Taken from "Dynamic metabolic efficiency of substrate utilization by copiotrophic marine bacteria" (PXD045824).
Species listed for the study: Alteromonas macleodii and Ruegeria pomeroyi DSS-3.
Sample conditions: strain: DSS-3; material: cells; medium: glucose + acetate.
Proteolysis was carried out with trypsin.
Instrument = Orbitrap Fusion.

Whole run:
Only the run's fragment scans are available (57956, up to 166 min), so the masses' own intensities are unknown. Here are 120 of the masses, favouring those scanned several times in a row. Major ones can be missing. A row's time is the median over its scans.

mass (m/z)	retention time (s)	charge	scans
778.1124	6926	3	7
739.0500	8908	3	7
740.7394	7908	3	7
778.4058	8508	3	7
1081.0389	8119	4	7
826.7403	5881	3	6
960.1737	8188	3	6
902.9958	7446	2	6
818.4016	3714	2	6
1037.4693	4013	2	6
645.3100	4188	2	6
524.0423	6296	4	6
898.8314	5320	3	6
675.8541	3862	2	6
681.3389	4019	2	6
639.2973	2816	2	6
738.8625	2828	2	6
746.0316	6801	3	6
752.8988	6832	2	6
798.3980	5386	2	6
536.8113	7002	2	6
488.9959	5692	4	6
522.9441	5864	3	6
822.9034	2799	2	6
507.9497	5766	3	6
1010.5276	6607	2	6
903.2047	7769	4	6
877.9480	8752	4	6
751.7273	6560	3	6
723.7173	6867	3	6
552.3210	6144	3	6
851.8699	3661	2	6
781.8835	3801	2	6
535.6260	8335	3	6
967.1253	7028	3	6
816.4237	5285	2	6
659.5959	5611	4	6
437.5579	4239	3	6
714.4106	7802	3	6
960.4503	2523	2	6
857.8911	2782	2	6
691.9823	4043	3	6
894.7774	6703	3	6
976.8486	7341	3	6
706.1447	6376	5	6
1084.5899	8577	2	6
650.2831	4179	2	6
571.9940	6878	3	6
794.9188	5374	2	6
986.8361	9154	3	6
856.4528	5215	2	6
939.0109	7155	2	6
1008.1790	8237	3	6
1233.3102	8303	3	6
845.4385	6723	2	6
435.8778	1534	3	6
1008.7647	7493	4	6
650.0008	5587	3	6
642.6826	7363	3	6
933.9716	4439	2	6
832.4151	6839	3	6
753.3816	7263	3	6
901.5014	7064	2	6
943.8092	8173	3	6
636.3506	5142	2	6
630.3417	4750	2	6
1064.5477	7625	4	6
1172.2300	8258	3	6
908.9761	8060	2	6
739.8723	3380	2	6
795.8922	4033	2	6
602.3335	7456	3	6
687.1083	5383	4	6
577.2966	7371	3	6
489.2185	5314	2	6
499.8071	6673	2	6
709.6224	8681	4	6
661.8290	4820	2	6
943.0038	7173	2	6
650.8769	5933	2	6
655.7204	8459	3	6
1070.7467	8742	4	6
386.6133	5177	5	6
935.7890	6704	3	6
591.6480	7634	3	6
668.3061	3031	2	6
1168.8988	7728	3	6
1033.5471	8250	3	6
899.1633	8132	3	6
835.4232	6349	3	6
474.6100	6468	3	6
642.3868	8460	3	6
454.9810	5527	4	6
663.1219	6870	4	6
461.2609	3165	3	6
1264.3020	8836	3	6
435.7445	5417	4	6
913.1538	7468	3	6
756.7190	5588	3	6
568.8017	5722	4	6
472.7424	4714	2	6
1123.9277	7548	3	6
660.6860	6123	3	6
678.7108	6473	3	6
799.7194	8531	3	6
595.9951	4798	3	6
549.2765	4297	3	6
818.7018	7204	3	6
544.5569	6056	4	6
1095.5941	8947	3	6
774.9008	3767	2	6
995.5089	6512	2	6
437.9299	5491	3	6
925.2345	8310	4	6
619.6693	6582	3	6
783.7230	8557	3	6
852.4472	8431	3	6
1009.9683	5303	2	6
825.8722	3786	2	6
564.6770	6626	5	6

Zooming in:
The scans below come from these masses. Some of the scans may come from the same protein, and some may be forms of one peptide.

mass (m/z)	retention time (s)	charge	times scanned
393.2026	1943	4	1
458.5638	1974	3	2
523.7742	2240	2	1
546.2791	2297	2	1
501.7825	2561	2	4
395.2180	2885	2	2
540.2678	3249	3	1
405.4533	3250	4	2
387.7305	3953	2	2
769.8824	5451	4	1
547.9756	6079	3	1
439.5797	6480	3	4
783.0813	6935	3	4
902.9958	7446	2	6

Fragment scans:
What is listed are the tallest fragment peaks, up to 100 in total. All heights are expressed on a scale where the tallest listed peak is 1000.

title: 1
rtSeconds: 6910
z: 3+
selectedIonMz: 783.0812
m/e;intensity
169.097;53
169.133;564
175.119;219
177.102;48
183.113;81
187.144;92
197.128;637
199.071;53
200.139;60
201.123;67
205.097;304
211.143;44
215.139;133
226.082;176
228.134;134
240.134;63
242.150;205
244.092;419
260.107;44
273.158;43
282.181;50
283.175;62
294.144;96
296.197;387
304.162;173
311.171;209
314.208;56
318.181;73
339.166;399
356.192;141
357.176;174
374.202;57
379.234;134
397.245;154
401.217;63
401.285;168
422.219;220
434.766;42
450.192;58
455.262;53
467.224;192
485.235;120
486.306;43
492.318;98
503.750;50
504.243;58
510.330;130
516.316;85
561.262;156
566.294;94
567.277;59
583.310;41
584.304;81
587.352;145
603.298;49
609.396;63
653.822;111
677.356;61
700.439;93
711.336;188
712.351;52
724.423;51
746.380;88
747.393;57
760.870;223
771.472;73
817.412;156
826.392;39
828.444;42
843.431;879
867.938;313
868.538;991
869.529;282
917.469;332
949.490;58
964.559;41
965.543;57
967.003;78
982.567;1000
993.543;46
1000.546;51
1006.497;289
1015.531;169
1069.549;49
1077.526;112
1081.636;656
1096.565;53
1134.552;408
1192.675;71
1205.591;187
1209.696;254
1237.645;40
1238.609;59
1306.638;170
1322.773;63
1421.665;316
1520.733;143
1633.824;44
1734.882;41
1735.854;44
Matches:
#1 FGLPVVTLVDTAGAYPGKGAEER [high]
Matched peaks: 175.12: y1 | 177.10: a2 | 205.10: b2 | 283.18: int(PGK) | 296.20: int(PVV) | 304.16: y2 | 314.21: int(VTL) | 318.18: b3 | 397.25: int(PVVT) | 422.22: y8²⁺ | 503.75: y9²⁺ | 504.24: y4 | 510.33: int(PVVTL) | 561.26: y5 | 603.30: y12²⁺ | 609.40: int(PVVTLV) | 653.82: y13²⁺ | 677.36: y20³⁺ | 711.34: y14²⁺ | 746.38: y7 | 760.87: y15²⁺ | 817.41: y16²⁺ | 843.43: y8 | 867.94: y17²⁺ | 917.47: y18²⁺ | 967.00: y19²⁺ | 1006.50: y9 | 1015.53: y20²⁺ | 1077.53: y10 | 1134.55: y11 | 1205.59: y12 | 1306.64: y13 | 1421.67: y14 | 1520.73: y15 | 1633.82: y16
Probably co-isolated: ENLQVNPALADLLR (2+), giving 244.09: b2 | 357.18: b3 | 401.29: y3 | 485.24: b4 | 516.32: y4 | 584.30: b5 | 587.35: y5 | 700.44: y6 | 771.47: y7 | 982.57: y9 | 1081.64: y10 | 1209.70: y11 | 1322.77: y12

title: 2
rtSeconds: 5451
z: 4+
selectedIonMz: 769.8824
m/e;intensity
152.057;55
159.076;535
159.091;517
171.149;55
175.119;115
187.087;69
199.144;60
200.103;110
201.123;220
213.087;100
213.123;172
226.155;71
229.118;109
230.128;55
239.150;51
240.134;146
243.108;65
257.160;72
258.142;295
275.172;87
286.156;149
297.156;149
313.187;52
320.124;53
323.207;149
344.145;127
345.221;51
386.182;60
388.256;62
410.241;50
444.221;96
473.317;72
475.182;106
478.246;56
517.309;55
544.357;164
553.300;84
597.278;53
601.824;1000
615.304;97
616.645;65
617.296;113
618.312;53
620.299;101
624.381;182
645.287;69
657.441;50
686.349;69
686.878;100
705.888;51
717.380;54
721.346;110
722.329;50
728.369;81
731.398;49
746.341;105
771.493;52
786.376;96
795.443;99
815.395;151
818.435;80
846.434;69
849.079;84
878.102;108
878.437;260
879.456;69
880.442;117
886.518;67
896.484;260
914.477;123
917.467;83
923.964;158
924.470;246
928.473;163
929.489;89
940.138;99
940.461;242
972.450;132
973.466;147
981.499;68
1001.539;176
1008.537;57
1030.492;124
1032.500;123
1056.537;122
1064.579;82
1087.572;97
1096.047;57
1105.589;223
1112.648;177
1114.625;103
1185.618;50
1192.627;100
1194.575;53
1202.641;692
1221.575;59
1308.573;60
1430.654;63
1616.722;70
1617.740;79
Matches: no confident match
Several fragments fit a peptide of similar m/z: SAVWAQNQKTDPDFDGLPPKYAEELQK (4+), giving 159.08: b2 | 275.17: y2 | 388.26: y3 | 444.22: b4 | 717.38: y6 | 880.44: y7 | 1008.54: y8 | 1105.59: y9 | 1202.64: y10

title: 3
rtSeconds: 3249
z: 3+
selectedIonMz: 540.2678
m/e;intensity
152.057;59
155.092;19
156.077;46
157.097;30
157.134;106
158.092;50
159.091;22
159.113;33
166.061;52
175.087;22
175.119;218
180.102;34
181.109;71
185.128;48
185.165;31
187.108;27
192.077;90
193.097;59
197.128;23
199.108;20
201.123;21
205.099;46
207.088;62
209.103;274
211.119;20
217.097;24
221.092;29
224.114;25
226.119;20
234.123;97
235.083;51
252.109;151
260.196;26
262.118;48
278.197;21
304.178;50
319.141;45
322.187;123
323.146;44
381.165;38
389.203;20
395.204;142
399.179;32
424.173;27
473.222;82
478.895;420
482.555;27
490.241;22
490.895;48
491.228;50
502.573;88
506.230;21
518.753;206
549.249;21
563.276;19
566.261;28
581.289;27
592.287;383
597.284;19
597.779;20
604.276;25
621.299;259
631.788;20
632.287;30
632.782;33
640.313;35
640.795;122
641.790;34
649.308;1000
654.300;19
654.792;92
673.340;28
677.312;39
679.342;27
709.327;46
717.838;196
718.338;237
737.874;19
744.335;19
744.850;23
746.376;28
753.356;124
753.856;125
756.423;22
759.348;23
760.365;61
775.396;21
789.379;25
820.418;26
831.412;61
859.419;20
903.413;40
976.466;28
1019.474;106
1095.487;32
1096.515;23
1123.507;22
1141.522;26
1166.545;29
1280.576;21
Matches:
#1 IAHNFGMARPEGYR [high]
Matched peaks: 157.13: a2 | 158.09: y1-NH3 | 175.12: y1 | 181.11: int(AH-CO) | 185.13: b2 | 193.10: int(GY-CO) | 205.10: int(FG) | 209.10: int(AH) | 221.09: int(GY) | 224.11: int(HN-CO) | 234.12: int(NF-CO) | 252.11: int(HN) | 262.12: int(NF) | 304.18: b3-H2O | 319.14: int(NFG) | 322.19: b3 | 323.15: int(AHN) | 389.20: y6²⁺ | 395.20: y3 | 399.18: int(HNF) | 478.90: y12³⁺ | 490.24: y8²⁺ | 502.57: y13³⁺ | 518.75: y9²⁺ | 592.29: y10²⁺ | 604.28: y5-NH3 | 621.30: y5 | 640.31: b6 | 640.80: y11-NH3²⁺ | 649.31: y11²⁺ | 709.33: y12-NH3²⁺ | 717.84: y12²⁺ | 718.34: y12²⁺ iso1 | 744.85: y13-NH3²⁺ | 753.36: y13²⁺ | 753.86: y13²⁺ iso1 | 831.41: y7-NH3 | 1019.47: y9-NH3 | 1166.55: y10-NH3 | 1280.58: y11-NH3

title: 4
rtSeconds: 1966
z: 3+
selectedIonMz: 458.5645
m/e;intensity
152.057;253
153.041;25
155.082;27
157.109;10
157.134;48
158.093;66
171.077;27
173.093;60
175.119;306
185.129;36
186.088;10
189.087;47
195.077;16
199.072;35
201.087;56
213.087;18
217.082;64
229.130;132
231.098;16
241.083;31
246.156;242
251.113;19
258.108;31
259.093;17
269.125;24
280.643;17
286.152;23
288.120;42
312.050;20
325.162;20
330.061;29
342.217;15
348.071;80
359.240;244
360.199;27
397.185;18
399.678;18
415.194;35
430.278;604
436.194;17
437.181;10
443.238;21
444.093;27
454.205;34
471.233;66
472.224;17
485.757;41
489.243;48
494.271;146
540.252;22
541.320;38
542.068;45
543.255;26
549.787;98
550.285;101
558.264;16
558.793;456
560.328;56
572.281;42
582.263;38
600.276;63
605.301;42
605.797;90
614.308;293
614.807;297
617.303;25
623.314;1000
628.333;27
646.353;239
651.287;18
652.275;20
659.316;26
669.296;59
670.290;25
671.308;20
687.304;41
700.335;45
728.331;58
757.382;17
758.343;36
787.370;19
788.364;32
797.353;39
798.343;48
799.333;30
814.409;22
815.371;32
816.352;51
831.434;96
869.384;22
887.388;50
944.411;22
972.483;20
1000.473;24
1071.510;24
Matches:
#1 GAEERGQSEAIAR [high]
Matched peaks: 157.11: y1-H2O | 157.13: int(AI-CO) | 158.09: y1-NH3 | 173.09: int(AE-CO) | 175.12: y1 | 185.13: int(AI) | 186.09: int(GQ) | 189.09: int(SE-CO) | 199.07: int(SE-H2O) | 201.09: int(AE) | 217.08: int(SE) | 229.13: y2-NH3 | 231.10: int(EE-CO) | 241.08: int(EE-H2O) | 246.16: y2 | 258.11: b3 | 259.09: int(EE) | 286.15: int(ER) | 288.12: int(SEA) | 342.22: y3-NH3 | 359.24: y3 | 397.19: int(EER-H2O) | 399.68: b8-NH3²⁺ | 415.19: int(EER) | 430.28: y4 | 471.23: int(ERGQ) | 485.76: y9-NH3²⁺ | 494.27: y9²⁺ | 543.26: b5 | 549.79: y10-H2O²⁺ | 550.29: y10-NH3²⁺ | 558.79: y10²⁺ | 572.28: a6 | 582.26: b6-H2O | 600.28: b6 | 614.31: y11-H2O²⁺ | 614.81: y11-NH3²⁺ | 623.31: y11²⁺ | 646.35: y6 | 700.34: a7 | 728.33: b7 | 757.38: y7-NH3 | 787.37: a8 | 797.35: b8-H2O | 798.34: b8-NH3 | 814.41: y8-NH3 | 815.37: b8 | 831.43: y8 | 944.41: b9

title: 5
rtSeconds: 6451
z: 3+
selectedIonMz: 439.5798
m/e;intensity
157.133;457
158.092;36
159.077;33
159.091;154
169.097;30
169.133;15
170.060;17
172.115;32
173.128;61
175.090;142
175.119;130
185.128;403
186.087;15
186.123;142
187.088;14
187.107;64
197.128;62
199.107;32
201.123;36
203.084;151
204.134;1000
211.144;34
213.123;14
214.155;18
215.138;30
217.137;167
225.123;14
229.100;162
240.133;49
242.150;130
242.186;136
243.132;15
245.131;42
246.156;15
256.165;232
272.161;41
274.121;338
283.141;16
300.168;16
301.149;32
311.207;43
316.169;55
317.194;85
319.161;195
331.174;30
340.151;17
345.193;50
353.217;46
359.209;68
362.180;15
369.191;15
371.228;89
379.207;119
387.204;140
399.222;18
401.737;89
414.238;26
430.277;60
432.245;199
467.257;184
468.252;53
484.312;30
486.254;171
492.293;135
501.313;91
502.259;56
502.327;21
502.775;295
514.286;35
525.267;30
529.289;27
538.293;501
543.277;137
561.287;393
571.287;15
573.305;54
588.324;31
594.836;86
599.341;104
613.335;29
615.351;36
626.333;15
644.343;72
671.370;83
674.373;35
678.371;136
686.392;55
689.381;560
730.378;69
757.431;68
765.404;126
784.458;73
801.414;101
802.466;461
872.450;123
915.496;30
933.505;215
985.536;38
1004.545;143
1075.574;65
Matches:
#1 GAIAAMLKELDGK [high]
Matched peaks: 157.13: int(AI-CO) | 175.09: int(AM-CO) | 185.13: int(AI) | 186.12: y2-H2O | 187.11: y2-NH3 | 203.08: int(AM) | 204.13: y2 | 214.16: a3 | 215.14: int(EL-CO) | 217.14: int(ML-CO) | 225.12: int(EL-H2O) | 242.15: b3 | 242.19: int(LK) | 243.13: int(EL) | 245.13: int(ML) | 256.17: int(AIA) | 274.12: int(AAM) | 301.15: y3-H2O | 316.17: int(AML) | 319.16: y3 | 345.19: y6²⁺ | 353.22: int(LKE-H2O) | 371.23: int(LKE) | 401.74: y7²⁺ | 414.24: y4-H2O | 432.25: y4 | 467.26: y8²⁺ | 484.31: int(LKEL) | 486.25: int(KELD) | 502.78: y9²⁺ | 529.29: y10-H2O²⁺ | 538.29: y10²⁺ | 543.28: y5-H2O | 561.29: y5 | 594.84: y11²⁺ | 671.37: y6-H2O | 689.38: y6 | 784.46: y7-H2O | 802.47: y7 | 915.50: y8-H2O | 933.51: y8 | 1004.55: y9 | 1075.57: y10
Probably co-isolated: LSWLFGR (2+), giving 175.12: y1 | 201.12: b2 | 379.21: y3 | 387.20: b3 | 492.29: y4 | 678.37: y5 | 765.40: y6

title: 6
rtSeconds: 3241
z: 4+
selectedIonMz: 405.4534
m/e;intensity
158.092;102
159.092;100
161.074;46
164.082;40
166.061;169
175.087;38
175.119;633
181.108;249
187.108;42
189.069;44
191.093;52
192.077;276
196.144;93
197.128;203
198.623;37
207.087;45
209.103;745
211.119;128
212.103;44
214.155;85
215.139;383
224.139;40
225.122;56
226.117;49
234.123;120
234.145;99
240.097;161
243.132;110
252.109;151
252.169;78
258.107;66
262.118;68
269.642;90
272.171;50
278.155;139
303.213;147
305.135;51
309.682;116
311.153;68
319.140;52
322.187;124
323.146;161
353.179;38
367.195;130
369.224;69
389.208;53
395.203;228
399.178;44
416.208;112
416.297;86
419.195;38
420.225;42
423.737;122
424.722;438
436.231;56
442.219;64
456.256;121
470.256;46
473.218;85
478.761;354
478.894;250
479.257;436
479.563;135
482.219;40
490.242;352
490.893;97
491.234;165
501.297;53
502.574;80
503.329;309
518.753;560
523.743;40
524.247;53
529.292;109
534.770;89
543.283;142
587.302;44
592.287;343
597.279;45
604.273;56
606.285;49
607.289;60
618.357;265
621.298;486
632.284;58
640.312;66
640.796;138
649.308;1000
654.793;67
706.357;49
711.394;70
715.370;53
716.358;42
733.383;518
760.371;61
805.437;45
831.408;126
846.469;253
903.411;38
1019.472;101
The same neutral mass as scan 3, at another charge and at about the same time. Shared peaks include scan 3's y3, y5, y8²⁺, y9²⁺, y10²⁺, y11²⁺, y12³⁺ and y13³⁺.
Matches:
#1 IAHNFGMARPEGYR [high]
Matched peaks: 158.09: y1-NH3 | 175.12: y1 | 311.15: y5²⁺ | 319.14: int(NFG) | 322.19: b3 | 323.15: int(AHN) | 395.20: y3 | 399.18: int(HNF) | 416.21: y7-NH3²⁺ | 424.72: y7²⁺ | 436.23: b4 | 478.89: y12³⁺ | 490.24: y8²⁺ | 502.57: y13³⁺ | 518.75: y9²⁺ | 524.25: y4 | 592.29: y10²⁺ | 604.27: y5-NH3 | 621.30: y5 | 640.80: y11-NH3²⁺ | 649.31: y11²⁺ | 760.37: y6-NH3 | 831.41: y7-NH3 | 1019.47: y9-NH3

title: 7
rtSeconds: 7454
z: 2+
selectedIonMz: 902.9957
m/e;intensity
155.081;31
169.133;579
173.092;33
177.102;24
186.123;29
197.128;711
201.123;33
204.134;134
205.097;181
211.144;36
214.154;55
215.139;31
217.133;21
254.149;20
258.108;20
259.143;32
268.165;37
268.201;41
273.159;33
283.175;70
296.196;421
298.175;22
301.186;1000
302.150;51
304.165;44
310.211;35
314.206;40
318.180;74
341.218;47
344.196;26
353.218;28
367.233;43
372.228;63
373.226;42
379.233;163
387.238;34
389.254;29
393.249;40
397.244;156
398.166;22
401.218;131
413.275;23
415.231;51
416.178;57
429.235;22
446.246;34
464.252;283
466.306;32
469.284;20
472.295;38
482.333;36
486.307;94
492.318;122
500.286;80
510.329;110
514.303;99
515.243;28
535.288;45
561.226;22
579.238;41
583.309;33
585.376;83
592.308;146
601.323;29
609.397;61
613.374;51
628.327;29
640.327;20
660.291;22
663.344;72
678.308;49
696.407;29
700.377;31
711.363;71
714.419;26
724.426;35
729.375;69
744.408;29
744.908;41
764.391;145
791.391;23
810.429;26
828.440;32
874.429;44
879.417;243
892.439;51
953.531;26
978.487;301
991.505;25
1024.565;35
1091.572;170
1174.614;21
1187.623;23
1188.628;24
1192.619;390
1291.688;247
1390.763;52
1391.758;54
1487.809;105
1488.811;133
Against scan 1, the neutral mass is about 542.24 Da lighter. The peaks in common include scan 1's b2 and b3. Moved by the same mass: that scan's y7 to 204.13 (y2 here), y8 to 301.19 (y3 here), y9 to 464.25 (y4 here), y10 to 535.29 (y5 here), y11 to 592.31 (y6 here).
Matches:
#1 FGLPVVTLVDTAGAYPGK [high]
Matched peaks: 155.08: int(PG) | 169.13: int(PV-CO) | 173.09: int(TA) | 177.10: a2 | 186.12: y2-H2O | 197.13: int(PV) | 201.12: int(VT) | 204.13: y2 | 205.10: b2 | 211.14: int(LP) | 215.14: int(TL) | 268.17: int(GLP) | 283.18: y3-H2O | 296.20: int(PVV) | 301.19: y3 | 310.21: int(LPV) | 314.21: int(VTL) | 318.18: b3 | 367.23: int(GLPV) | 387.24: a4 | 397.24: int(PVVT) | 413.28: int(VVTL) | 415.23: b4 | 429.24: int(TLVD) | 464.25: y4 | 486.31: a5 | 510.33: int(PVVTL) | 514.30: b5 | 535.29: y5 | 585.38: a6 | 592.31: y6 | 609.40: int(PVVTLV) | 613.37: b6 | 663.34: y7 | 696.41: b7-H2O | 714.42: b7 | 744.41: y15²⁺ | 744.91: y15²⁺ iso1 | 764.39: y8 | 879.42: y9 | 978.49: y10 | 1091.57: y11 | 1174.61: y12-H2O | 1192.62: y12 | 1291.69: y13 | 1390.76: y14 | 1391.76: y14 iso1 | 1487.81: y15 | 1488.81: y15 iso1

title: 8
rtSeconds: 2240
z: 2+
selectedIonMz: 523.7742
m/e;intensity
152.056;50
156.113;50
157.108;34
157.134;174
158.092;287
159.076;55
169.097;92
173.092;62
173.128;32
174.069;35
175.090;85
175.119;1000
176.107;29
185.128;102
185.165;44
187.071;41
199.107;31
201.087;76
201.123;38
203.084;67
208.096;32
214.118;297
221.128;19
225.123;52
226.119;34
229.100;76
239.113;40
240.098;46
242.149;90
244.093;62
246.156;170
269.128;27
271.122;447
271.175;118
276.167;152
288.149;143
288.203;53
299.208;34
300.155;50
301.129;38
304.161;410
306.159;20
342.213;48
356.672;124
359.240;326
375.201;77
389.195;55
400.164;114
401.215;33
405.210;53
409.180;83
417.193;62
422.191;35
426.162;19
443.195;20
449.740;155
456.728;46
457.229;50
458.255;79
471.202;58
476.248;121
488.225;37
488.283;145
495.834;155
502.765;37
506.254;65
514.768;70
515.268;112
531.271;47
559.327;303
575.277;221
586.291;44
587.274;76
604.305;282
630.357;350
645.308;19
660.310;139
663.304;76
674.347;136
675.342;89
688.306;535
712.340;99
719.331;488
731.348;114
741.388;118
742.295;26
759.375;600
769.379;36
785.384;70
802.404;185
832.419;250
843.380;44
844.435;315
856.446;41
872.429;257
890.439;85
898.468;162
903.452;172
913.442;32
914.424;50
Matches:
#1 MREAAEALR [high]
Matched peaks: 157.11: y1-H2O | 157.13: int(AL-CO) | 158.09: y1-NH3 | 173.09: int(EA-CO) | 175.12: y1 | 185.13: int(AL) | 201.09: int(EA) | 271.12: b2-NH3 | 271.18: y2-NH3 | 288.15: b2 | 288.20: y2 | 342.21: y3-NH3 | 359.24: y3 | 389.20: a3 | 400.16: b3-NH3 | 417.19: b3 | 449.74: y8-NH3²⁺ | 458.26: y8²⁺ | 471.20: b4-NH3 | 488.23: b4 | 488.28: y4 | 514.77: precursor-H2O²⁺ | 630.36: y6 | 660.31: a6 | 688.31: b6 | 741.39: y7-H2O | 844.44: a8 | 872.43: b8 | 898.47: y8-NH3
Probably co-isolated: AAALDQAETR (2+), giving 214.12: b3 | 276.17: y2 | 405.21: y3 | 476.25: y4 | 604.31: y5 | 719.33: y6 | 832.42: y7 | 903.45: y8

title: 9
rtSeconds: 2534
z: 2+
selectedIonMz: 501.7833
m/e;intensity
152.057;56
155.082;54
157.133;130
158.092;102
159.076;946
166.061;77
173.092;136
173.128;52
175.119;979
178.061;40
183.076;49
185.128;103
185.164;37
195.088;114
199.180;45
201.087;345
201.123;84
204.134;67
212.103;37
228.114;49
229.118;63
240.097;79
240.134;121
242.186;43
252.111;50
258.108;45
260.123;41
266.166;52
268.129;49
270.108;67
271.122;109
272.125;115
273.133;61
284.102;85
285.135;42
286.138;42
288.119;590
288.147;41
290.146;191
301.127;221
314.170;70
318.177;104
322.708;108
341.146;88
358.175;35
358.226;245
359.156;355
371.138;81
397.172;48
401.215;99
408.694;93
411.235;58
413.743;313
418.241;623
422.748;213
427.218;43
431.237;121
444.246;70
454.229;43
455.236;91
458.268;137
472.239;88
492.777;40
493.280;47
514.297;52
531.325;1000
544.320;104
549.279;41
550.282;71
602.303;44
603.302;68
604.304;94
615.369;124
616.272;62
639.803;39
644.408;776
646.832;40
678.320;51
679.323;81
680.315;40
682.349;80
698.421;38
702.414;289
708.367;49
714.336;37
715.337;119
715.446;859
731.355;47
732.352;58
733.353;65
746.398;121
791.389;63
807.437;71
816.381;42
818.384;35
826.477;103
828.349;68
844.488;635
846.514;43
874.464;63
Matches:
#1 SAEALIKDR [high]
Matched peaks: 157.13: int(AL-CO) | 158.09: y1-NH3 | 159.08: b2 | 173.09: int(AE-CO) | 175.12: y1 | 183.08: int(AE-H2O) | 185.13: int(AL) | 201.09: int(AE) | 242.19: int(IK) | 260.12: a3 | 266.17: y4²⁺ | 270.11: b3-H2O | 272.13: int(AEA) | 288.12: b3 | 290.15: y2 | 314.17: int(EAL) | 322.71: y5²⁺ | 341.15: b4-H2O | 358.23: y6²⁺ | 359.16: b4 | 401.22: y3-NH3 | 413.74: y7-H2O²⁺ | 418.24: y3 | 422.75: y7²⁺ | 444.25: a5 | 454.23: b5-H2O | 458.27: y8²⁺ | 472.24: b5 | 492.78: precursor-H2O²⁺ | 493.28: precursor-H2O²⁺ iso1 | 514.30: y4-NH3 | 531.33: y4 | 644.41: y5 | 698.42: y6-NH3 | 715.45: y6 | 826.48: y7-H2O | 844.49: y7

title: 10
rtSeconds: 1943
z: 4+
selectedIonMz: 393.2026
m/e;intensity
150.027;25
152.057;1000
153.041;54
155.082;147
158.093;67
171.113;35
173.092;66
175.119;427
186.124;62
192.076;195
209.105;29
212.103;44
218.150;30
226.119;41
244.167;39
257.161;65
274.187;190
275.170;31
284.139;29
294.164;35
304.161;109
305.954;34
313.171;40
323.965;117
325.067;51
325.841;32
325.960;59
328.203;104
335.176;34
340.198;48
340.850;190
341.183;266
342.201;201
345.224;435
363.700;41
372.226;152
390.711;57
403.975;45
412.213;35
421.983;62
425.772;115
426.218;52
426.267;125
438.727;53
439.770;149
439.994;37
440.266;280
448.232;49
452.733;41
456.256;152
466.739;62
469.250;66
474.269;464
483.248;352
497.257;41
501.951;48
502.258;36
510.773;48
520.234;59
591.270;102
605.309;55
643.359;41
Matches:
#1 GGAHRDKTAAMEAVR [fairly high]
Matched peaks: 158.09: a3 | 175.12: y1 | 257.16: y2-NH3 | 274.19: y2 | 345.22: y3 | 372.23: int(KTAA) | 412.21: b8²⁺ | 438.73: b9-H2O²⁺ | 456.26: y4-H2O | 474.27: y4 | 483.25: b10²⁺ | 605.31: y5

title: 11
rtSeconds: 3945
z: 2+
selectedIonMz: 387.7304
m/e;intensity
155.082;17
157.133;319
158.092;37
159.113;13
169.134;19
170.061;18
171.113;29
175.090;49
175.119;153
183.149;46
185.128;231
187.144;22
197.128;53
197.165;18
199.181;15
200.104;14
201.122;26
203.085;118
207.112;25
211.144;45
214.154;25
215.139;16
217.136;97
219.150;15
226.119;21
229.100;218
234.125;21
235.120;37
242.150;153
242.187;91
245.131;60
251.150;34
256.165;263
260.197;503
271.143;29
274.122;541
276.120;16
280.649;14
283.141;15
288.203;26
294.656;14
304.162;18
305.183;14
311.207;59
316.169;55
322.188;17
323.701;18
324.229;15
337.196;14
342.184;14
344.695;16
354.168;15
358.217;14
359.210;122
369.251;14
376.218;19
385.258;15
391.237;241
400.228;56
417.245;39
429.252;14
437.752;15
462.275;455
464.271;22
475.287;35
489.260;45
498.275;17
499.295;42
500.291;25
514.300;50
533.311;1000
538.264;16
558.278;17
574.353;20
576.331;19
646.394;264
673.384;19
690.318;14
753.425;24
Compared with scan 5, this peptide measures about 542.27 Da lighter. The peaks in common include scan 5's b3. Moved by the same mass, divided by the ion's charge: that scan's y7 to 260.20 (y2 here), y8 to 391.24 (y3 here), y9 to 462.28 (y4 here), y10 to 533.31 (y5 here), y11²⁺ to 323.70 (y6²⁺ here).
Matches:
#1 GAIAAMLK [high]
Matched peaks: 157.13: int(AI-CO) | 175.09: int(AM-CO) | 185.13: int(AI) | 203.09: int(AM) | 214.15: a3 | 217.14: int(ML-CO) | 242.15: b3 | 242.19: y2-H2O | 245.13: int(ML) | 256.17: int(AIA) | 260.20: y2 | 274.12: int(AAM) | 316.17: int(AML) | 323.70: y6²⁺ | 391.24: y3 | 462.28: y4 | 533.31: y5 | 646.39: y6

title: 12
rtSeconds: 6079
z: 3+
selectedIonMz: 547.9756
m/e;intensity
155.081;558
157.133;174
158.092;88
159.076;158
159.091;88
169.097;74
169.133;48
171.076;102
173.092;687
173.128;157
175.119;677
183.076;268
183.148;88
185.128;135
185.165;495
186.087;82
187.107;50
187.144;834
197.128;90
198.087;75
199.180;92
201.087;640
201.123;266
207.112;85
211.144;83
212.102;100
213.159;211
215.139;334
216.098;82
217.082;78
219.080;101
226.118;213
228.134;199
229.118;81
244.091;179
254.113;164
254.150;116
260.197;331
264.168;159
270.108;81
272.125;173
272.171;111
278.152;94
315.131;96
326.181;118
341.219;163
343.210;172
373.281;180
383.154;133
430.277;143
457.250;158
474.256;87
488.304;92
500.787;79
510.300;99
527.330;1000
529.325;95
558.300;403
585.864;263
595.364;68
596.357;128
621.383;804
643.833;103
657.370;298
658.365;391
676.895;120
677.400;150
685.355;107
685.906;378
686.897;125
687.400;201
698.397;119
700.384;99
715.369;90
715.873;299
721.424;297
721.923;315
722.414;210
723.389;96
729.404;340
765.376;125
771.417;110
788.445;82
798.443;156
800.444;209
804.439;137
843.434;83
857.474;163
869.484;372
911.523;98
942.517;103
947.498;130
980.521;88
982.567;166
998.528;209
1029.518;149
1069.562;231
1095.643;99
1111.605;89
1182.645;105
Matches:
#1 EAAEALRLTAQDLLK [high]
Matched peaks: 173.09: a2 | 183.08: b2-H2O | 187.14: y3²⁺ | 201.09: b2 | 254.11: b3-H2O | 260.20: y2 | 272.13: b3 | 315.13: int(AQD) | 373.28: y3 | 383.15: b4-H2O | 488.30: y4 | 529.33: y9²⁺ | 585.86: y10²⁺ | 621.38: y11²⁺ | 676.90: y12-H2O²⁺ | 677.40: y12-NH3²⁺ | 685.91: y12²⁺ | 687.40: y6 | 721.42: y13²⁺ | 721.92: y13²⁺ iso1 | 723.39: b7-H2O | 771.42: y7-NH3 | 788.45: y7
Probably co-isolated: IVSLDTAAAAAMPGVVR (3+), giving 175.12: y1 | 213.16: b2 | 430.28: y4 | 527.33: y5 | 700.38: b7 | 729.40: y7 | 800.44: y8 | 942.52: y10

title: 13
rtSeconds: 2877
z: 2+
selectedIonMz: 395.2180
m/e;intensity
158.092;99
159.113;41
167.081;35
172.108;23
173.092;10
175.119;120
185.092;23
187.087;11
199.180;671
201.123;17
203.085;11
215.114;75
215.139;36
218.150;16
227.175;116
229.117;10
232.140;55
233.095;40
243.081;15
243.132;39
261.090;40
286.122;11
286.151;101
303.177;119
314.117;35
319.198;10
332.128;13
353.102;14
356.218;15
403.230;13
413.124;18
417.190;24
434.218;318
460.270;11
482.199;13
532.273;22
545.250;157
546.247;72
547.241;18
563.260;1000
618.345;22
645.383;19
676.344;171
Matches:
#1 LIEMAGR [high]
Matched peaks: 158.09: y1-NH3 | 175.12: y1 | 199.18: a2 | 203.09: int(MA) | 215.11: y2-NH3 | 215.14: int(IE-CO) | 227.18: b2 | 232.14: y2 | 233.10: int(EM-CO) | 243.08: int(EM-H2O) | 243.13: int(IE) | 261.09: int(EM) | 286.15: y3-NH3 | 303.18: y3 | 314.12: int(EMA-H2O) | 332.13: int(EMA) | 356.22: b3 | 417.19: y4-NH3 | 434.22: y4 | 545.25: y5-H2O | 563.26: y5 | 676.34: y6

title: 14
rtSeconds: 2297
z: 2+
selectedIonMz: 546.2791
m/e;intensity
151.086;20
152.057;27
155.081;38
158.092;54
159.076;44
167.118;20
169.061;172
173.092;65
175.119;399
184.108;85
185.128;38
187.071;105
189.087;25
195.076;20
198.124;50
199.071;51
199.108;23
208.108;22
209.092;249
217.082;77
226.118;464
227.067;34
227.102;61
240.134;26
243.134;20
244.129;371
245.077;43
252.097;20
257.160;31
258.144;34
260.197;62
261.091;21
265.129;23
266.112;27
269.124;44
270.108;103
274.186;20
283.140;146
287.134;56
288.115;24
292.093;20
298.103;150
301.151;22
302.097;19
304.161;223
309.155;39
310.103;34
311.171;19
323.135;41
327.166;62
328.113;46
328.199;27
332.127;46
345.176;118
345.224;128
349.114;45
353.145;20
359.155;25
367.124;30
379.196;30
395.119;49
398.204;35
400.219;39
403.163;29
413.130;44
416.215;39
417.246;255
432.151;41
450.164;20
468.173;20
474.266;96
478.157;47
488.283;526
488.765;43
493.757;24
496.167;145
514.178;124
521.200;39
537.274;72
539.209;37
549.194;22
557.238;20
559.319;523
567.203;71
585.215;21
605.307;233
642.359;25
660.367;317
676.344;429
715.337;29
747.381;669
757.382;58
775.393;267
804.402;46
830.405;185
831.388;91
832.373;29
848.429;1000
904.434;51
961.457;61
Against scan 10, the neutral mass is about 478.24 Da lighter. The peaks in common include that scan's y1, y2, y3, y4 and y5.
Matches:
#1 DKTAAMEAVR [high]
Matched peaks: 155.08: int(TA-H2O) | 158.09: y1-NH3 | 173.09: int(TA) | 175.12: y1 | 226.12: b2-H2O | 227.10: b2-NH3 | 244.13: b2 | 257.16: y2-NH3 | 261.09: int(ME) | 274.19: y2 | 327.17: b3-H2O | 328.20: y3-NH3 | 332.13: int(AME) | 345.18: b3 | 345.22: y3 | 398.20: b4-H2O | 403.16: int(AAME) | 416.22: b4 | 474.27: y4 | 488.77: y9²⁺ | 537.27: precursor-H2O²⁺ | 605.31: y5 | 676.34: y6 | 747.38: y7 | 848.43: y8
Probably co-isolated: EGEDTAAIER (2+), giving 187.07: b2 | 304.16: y2 | 417.25: y3 | 488.28: y4 | 559.32: y5 | 660.37: y6 | 775.39: y7 | 904.43: y8 | 961.46: y9

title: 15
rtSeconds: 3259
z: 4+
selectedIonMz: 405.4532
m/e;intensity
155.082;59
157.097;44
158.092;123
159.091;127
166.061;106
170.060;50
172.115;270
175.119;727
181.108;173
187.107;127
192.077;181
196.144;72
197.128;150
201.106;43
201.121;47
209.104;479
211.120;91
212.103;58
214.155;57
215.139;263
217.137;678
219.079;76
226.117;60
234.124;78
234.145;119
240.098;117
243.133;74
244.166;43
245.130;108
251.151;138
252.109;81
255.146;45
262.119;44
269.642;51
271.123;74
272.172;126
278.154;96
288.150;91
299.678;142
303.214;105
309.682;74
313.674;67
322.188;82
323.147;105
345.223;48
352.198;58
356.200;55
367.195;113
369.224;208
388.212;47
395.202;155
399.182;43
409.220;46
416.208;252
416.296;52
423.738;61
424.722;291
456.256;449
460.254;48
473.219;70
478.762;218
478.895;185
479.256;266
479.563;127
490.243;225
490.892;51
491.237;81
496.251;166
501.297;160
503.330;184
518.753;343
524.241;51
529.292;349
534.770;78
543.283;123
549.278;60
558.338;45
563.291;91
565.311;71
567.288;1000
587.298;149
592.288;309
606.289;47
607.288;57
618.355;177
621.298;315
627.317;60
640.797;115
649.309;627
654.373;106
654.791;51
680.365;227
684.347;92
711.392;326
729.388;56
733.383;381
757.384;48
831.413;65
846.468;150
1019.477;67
The same precursor as scan 6 and at about the same time. Shared peaks include that scan's y4, y5, y7²⁺, y8²⁺, y9²⁺, y10²⁺, y11²⁺ and y12³⁺.
Matches:
#1 IAHNFGMARPEGYR [high]
Matched peaks: 158.09: y1-NH3 | 175.12: y1 | 322.19: b3 | 323.15: int(AHN) | 395.20: y3 | 416.21: y7-NH3²⁺ | 424.72: y7²⁺ | 478.90: y12³⁺ | 490.24: y8²⁺ | 491.24: b9-NH3²⁺ | 518.75: y9²⁺ | 524.24: y4 | 592.29: y10²⁺ | 621.30: y5 | 640.80: y11-NH3²⁺ | 649.31: y11²⁺ | 831.41: y7-NH3 | 1019.48: y9-NH3

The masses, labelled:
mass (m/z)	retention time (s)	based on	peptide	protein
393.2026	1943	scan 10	GGAHRDKTAAMEAVR	accA
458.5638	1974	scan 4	GAEERGQSEAIAR	accA
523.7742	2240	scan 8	MREAAEALR	accA
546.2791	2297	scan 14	DKTAAMEAVR	accA
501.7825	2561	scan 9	SAEALIKDR	accA
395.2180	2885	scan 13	LIEMAGR	accA
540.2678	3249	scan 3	IAHNFGMARPEGYR	accA
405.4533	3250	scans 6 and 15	IAHNFGMARPEGYR	accA
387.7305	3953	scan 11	GAIAAMLK	accA
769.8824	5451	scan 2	unlabelled	-
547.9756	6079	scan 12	EAAEALRLTAQDLLK	accA
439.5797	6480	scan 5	GAIAAMLKELDGK	accA
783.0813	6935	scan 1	FGLPVVTLVDTAGAYPGKGAEER	accA
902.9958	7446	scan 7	FGLPVVTLVDTAGAYPGK	accA

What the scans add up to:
- Scans 1, 3, 4, 5, 6, 7, 8, 9, 10, 11, 12, 13, 14 and 15: 12 peptides of Acetyl-coenzyme A carboxylase carboxyl transferase subunit alpha (accA, Q5LME7). These scans cover residues 125-138, 143-180, 241-257 and 270-306 of its 320 residues.